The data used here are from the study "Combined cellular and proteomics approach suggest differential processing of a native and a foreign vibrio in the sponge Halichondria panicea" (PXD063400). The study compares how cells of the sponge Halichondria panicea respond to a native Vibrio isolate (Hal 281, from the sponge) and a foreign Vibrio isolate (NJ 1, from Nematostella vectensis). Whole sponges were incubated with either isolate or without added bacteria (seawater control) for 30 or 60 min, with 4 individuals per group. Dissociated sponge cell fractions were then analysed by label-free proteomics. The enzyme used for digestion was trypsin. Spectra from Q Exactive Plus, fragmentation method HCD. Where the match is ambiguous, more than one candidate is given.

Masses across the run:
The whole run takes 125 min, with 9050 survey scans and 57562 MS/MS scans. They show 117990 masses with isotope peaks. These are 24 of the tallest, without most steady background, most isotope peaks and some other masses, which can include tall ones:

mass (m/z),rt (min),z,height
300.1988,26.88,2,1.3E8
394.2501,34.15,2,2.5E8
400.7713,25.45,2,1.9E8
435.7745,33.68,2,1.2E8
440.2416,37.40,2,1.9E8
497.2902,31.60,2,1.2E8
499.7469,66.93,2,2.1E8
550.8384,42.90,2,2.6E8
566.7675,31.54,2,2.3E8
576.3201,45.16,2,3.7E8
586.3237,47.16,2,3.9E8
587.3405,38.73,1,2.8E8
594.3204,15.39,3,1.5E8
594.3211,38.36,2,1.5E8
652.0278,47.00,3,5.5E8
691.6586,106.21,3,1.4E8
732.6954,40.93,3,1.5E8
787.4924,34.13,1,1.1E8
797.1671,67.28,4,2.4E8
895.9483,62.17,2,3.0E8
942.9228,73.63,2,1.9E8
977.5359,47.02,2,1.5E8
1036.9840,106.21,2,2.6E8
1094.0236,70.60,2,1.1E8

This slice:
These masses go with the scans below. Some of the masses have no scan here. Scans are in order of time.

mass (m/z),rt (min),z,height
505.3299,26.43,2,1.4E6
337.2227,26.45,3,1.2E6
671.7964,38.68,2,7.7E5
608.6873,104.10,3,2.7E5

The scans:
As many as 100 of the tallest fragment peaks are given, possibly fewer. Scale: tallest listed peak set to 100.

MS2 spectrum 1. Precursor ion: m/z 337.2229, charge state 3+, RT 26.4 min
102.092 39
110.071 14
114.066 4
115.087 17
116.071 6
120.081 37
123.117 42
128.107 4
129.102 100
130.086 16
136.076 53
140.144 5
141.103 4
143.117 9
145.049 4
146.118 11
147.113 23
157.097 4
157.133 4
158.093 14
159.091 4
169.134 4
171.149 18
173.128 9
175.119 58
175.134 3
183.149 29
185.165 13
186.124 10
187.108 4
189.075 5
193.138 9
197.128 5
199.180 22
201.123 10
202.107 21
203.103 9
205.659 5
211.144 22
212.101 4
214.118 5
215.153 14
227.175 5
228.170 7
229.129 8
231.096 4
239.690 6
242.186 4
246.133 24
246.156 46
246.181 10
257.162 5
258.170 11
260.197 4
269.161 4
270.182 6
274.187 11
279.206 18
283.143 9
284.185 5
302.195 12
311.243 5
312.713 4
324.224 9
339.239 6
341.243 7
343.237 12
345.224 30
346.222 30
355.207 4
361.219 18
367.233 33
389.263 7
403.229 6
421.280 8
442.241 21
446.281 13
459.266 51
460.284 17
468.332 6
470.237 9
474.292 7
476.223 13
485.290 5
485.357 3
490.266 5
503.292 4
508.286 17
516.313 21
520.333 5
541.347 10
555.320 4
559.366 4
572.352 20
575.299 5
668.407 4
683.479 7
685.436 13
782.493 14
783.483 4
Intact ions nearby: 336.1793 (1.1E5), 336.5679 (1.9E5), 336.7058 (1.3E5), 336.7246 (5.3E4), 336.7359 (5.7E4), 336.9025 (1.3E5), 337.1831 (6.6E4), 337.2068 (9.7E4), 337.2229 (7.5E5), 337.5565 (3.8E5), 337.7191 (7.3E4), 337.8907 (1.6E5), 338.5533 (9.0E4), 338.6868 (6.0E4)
Top candidate: VKPLLNVAR (confidence 98%)
Peak assignments: {"158.09": "y1-NH3", "175.12": "y1", "211.14": "b2-NH3", "228.17": "b2", "229.13": "y2-NH3", "246.16": "y2", "339.24": "internal KPL", "345.22": "y3", "421.28": "b4-NH3", "442.24": "y4-NH3", "459.27": "y4", "555.32": "y5-NH3", "572.35": "y5", "668.41": "y6-NH3", "685.44": "y6", "782.49": "y7"}

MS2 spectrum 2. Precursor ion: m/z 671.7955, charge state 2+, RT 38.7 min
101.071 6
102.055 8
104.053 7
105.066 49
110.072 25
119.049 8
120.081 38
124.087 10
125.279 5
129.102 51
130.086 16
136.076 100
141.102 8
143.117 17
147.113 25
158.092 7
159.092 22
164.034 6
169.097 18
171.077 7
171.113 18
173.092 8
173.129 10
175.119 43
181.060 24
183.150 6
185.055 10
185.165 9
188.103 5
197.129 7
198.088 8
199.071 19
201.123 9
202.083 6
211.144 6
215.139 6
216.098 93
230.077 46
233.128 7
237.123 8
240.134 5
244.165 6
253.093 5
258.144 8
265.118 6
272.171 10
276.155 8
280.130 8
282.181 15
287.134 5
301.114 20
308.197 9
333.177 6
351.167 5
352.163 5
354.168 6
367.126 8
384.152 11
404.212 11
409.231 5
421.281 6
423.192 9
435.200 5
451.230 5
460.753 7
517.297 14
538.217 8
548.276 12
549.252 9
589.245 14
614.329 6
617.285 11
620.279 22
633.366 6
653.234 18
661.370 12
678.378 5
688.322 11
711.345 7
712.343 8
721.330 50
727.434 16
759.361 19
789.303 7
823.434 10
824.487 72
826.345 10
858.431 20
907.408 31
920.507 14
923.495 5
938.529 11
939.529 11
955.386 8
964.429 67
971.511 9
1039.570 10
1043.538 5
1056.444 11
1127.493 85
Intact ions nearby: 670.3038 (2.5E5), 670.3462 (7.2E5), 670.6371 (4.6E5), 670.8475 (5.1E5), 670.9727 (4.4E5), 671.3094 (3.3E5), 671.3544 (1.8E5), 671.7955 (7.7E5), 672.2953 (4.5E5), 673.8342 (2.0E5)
Top candidate: SQYGWTANMER (confidence 99%)
Peak assignments: {"101.07": "immonium Q", "102.06": "immonium E", "104.05": "immonium M", "136.08": "immonium Y", "158.09": "y1-NH3", "159.09": "immonium W", "175.12": "y1", "188.10": "a2", "198.09": "b2-H2O", "199.07": "b2-NH3", "216.10": "b2", "287.13": "y2-NH3", "351.17": "a3", "352.16": "y6-H2O++", "435.20": "y3", "620.28": "y5", "721.33": "y6", "907.41": "y7", "964.43": "y8", "1127.49": "y9"}

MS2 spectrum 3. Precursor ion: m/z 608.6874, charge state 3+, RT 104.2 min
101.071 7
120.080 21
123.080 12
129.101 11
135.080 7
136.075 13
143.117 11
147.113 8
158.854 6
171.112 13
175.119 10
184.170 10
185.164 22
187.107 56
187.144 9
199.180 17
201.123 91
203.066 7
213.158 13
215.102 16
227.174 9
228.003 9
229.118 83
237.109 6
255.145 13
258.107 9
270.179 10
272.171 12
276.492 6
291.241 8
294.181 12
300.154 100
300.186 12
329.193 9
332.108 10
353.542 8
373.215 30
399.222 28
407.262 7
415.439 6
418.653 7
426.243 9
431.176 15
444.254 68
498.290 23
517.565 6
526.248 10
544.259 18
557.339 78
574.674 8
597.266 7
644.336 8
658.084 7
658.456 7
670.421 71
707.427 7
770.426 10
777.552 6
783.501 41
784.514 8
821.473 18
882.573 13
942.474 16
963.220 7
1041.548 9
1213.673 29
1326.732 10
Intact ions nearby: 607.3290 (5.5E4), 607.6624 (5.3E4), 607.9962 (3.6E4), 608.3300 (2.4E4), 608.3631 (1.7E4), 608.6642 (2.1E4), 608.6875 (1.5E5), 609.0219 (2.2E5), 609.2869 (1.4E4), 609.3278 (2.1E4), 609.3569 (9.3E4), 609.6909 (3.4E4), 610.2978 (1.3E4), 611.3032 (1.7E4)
Top candidate: DIQVRETQALILAPTR (confidence 80%) or DIQVRETQALILATPR (confidence 10%)
The peaks leave doubt about the order of one residue pair.
Peak assignments (first sequence): {"101.07": "immonium Q", "175.12": "y1", "201.12": "a2", "229.12": "b2", "373.22": "y3", "426.24": "y4-H2O", "444.25": "y4", "557.34": "y5", "670.42": "y6", "783.50": "y7", "1041.55": "b9"}

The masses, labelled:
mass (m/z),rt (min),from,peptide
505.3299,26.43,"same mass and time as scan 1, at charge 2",VKPLLNVAR
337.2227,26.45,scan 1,VKPLLNVAR
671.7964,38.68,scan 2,SQYGWTANMER
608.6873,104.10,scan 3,DIQVRETQALILAPTR (uncertain)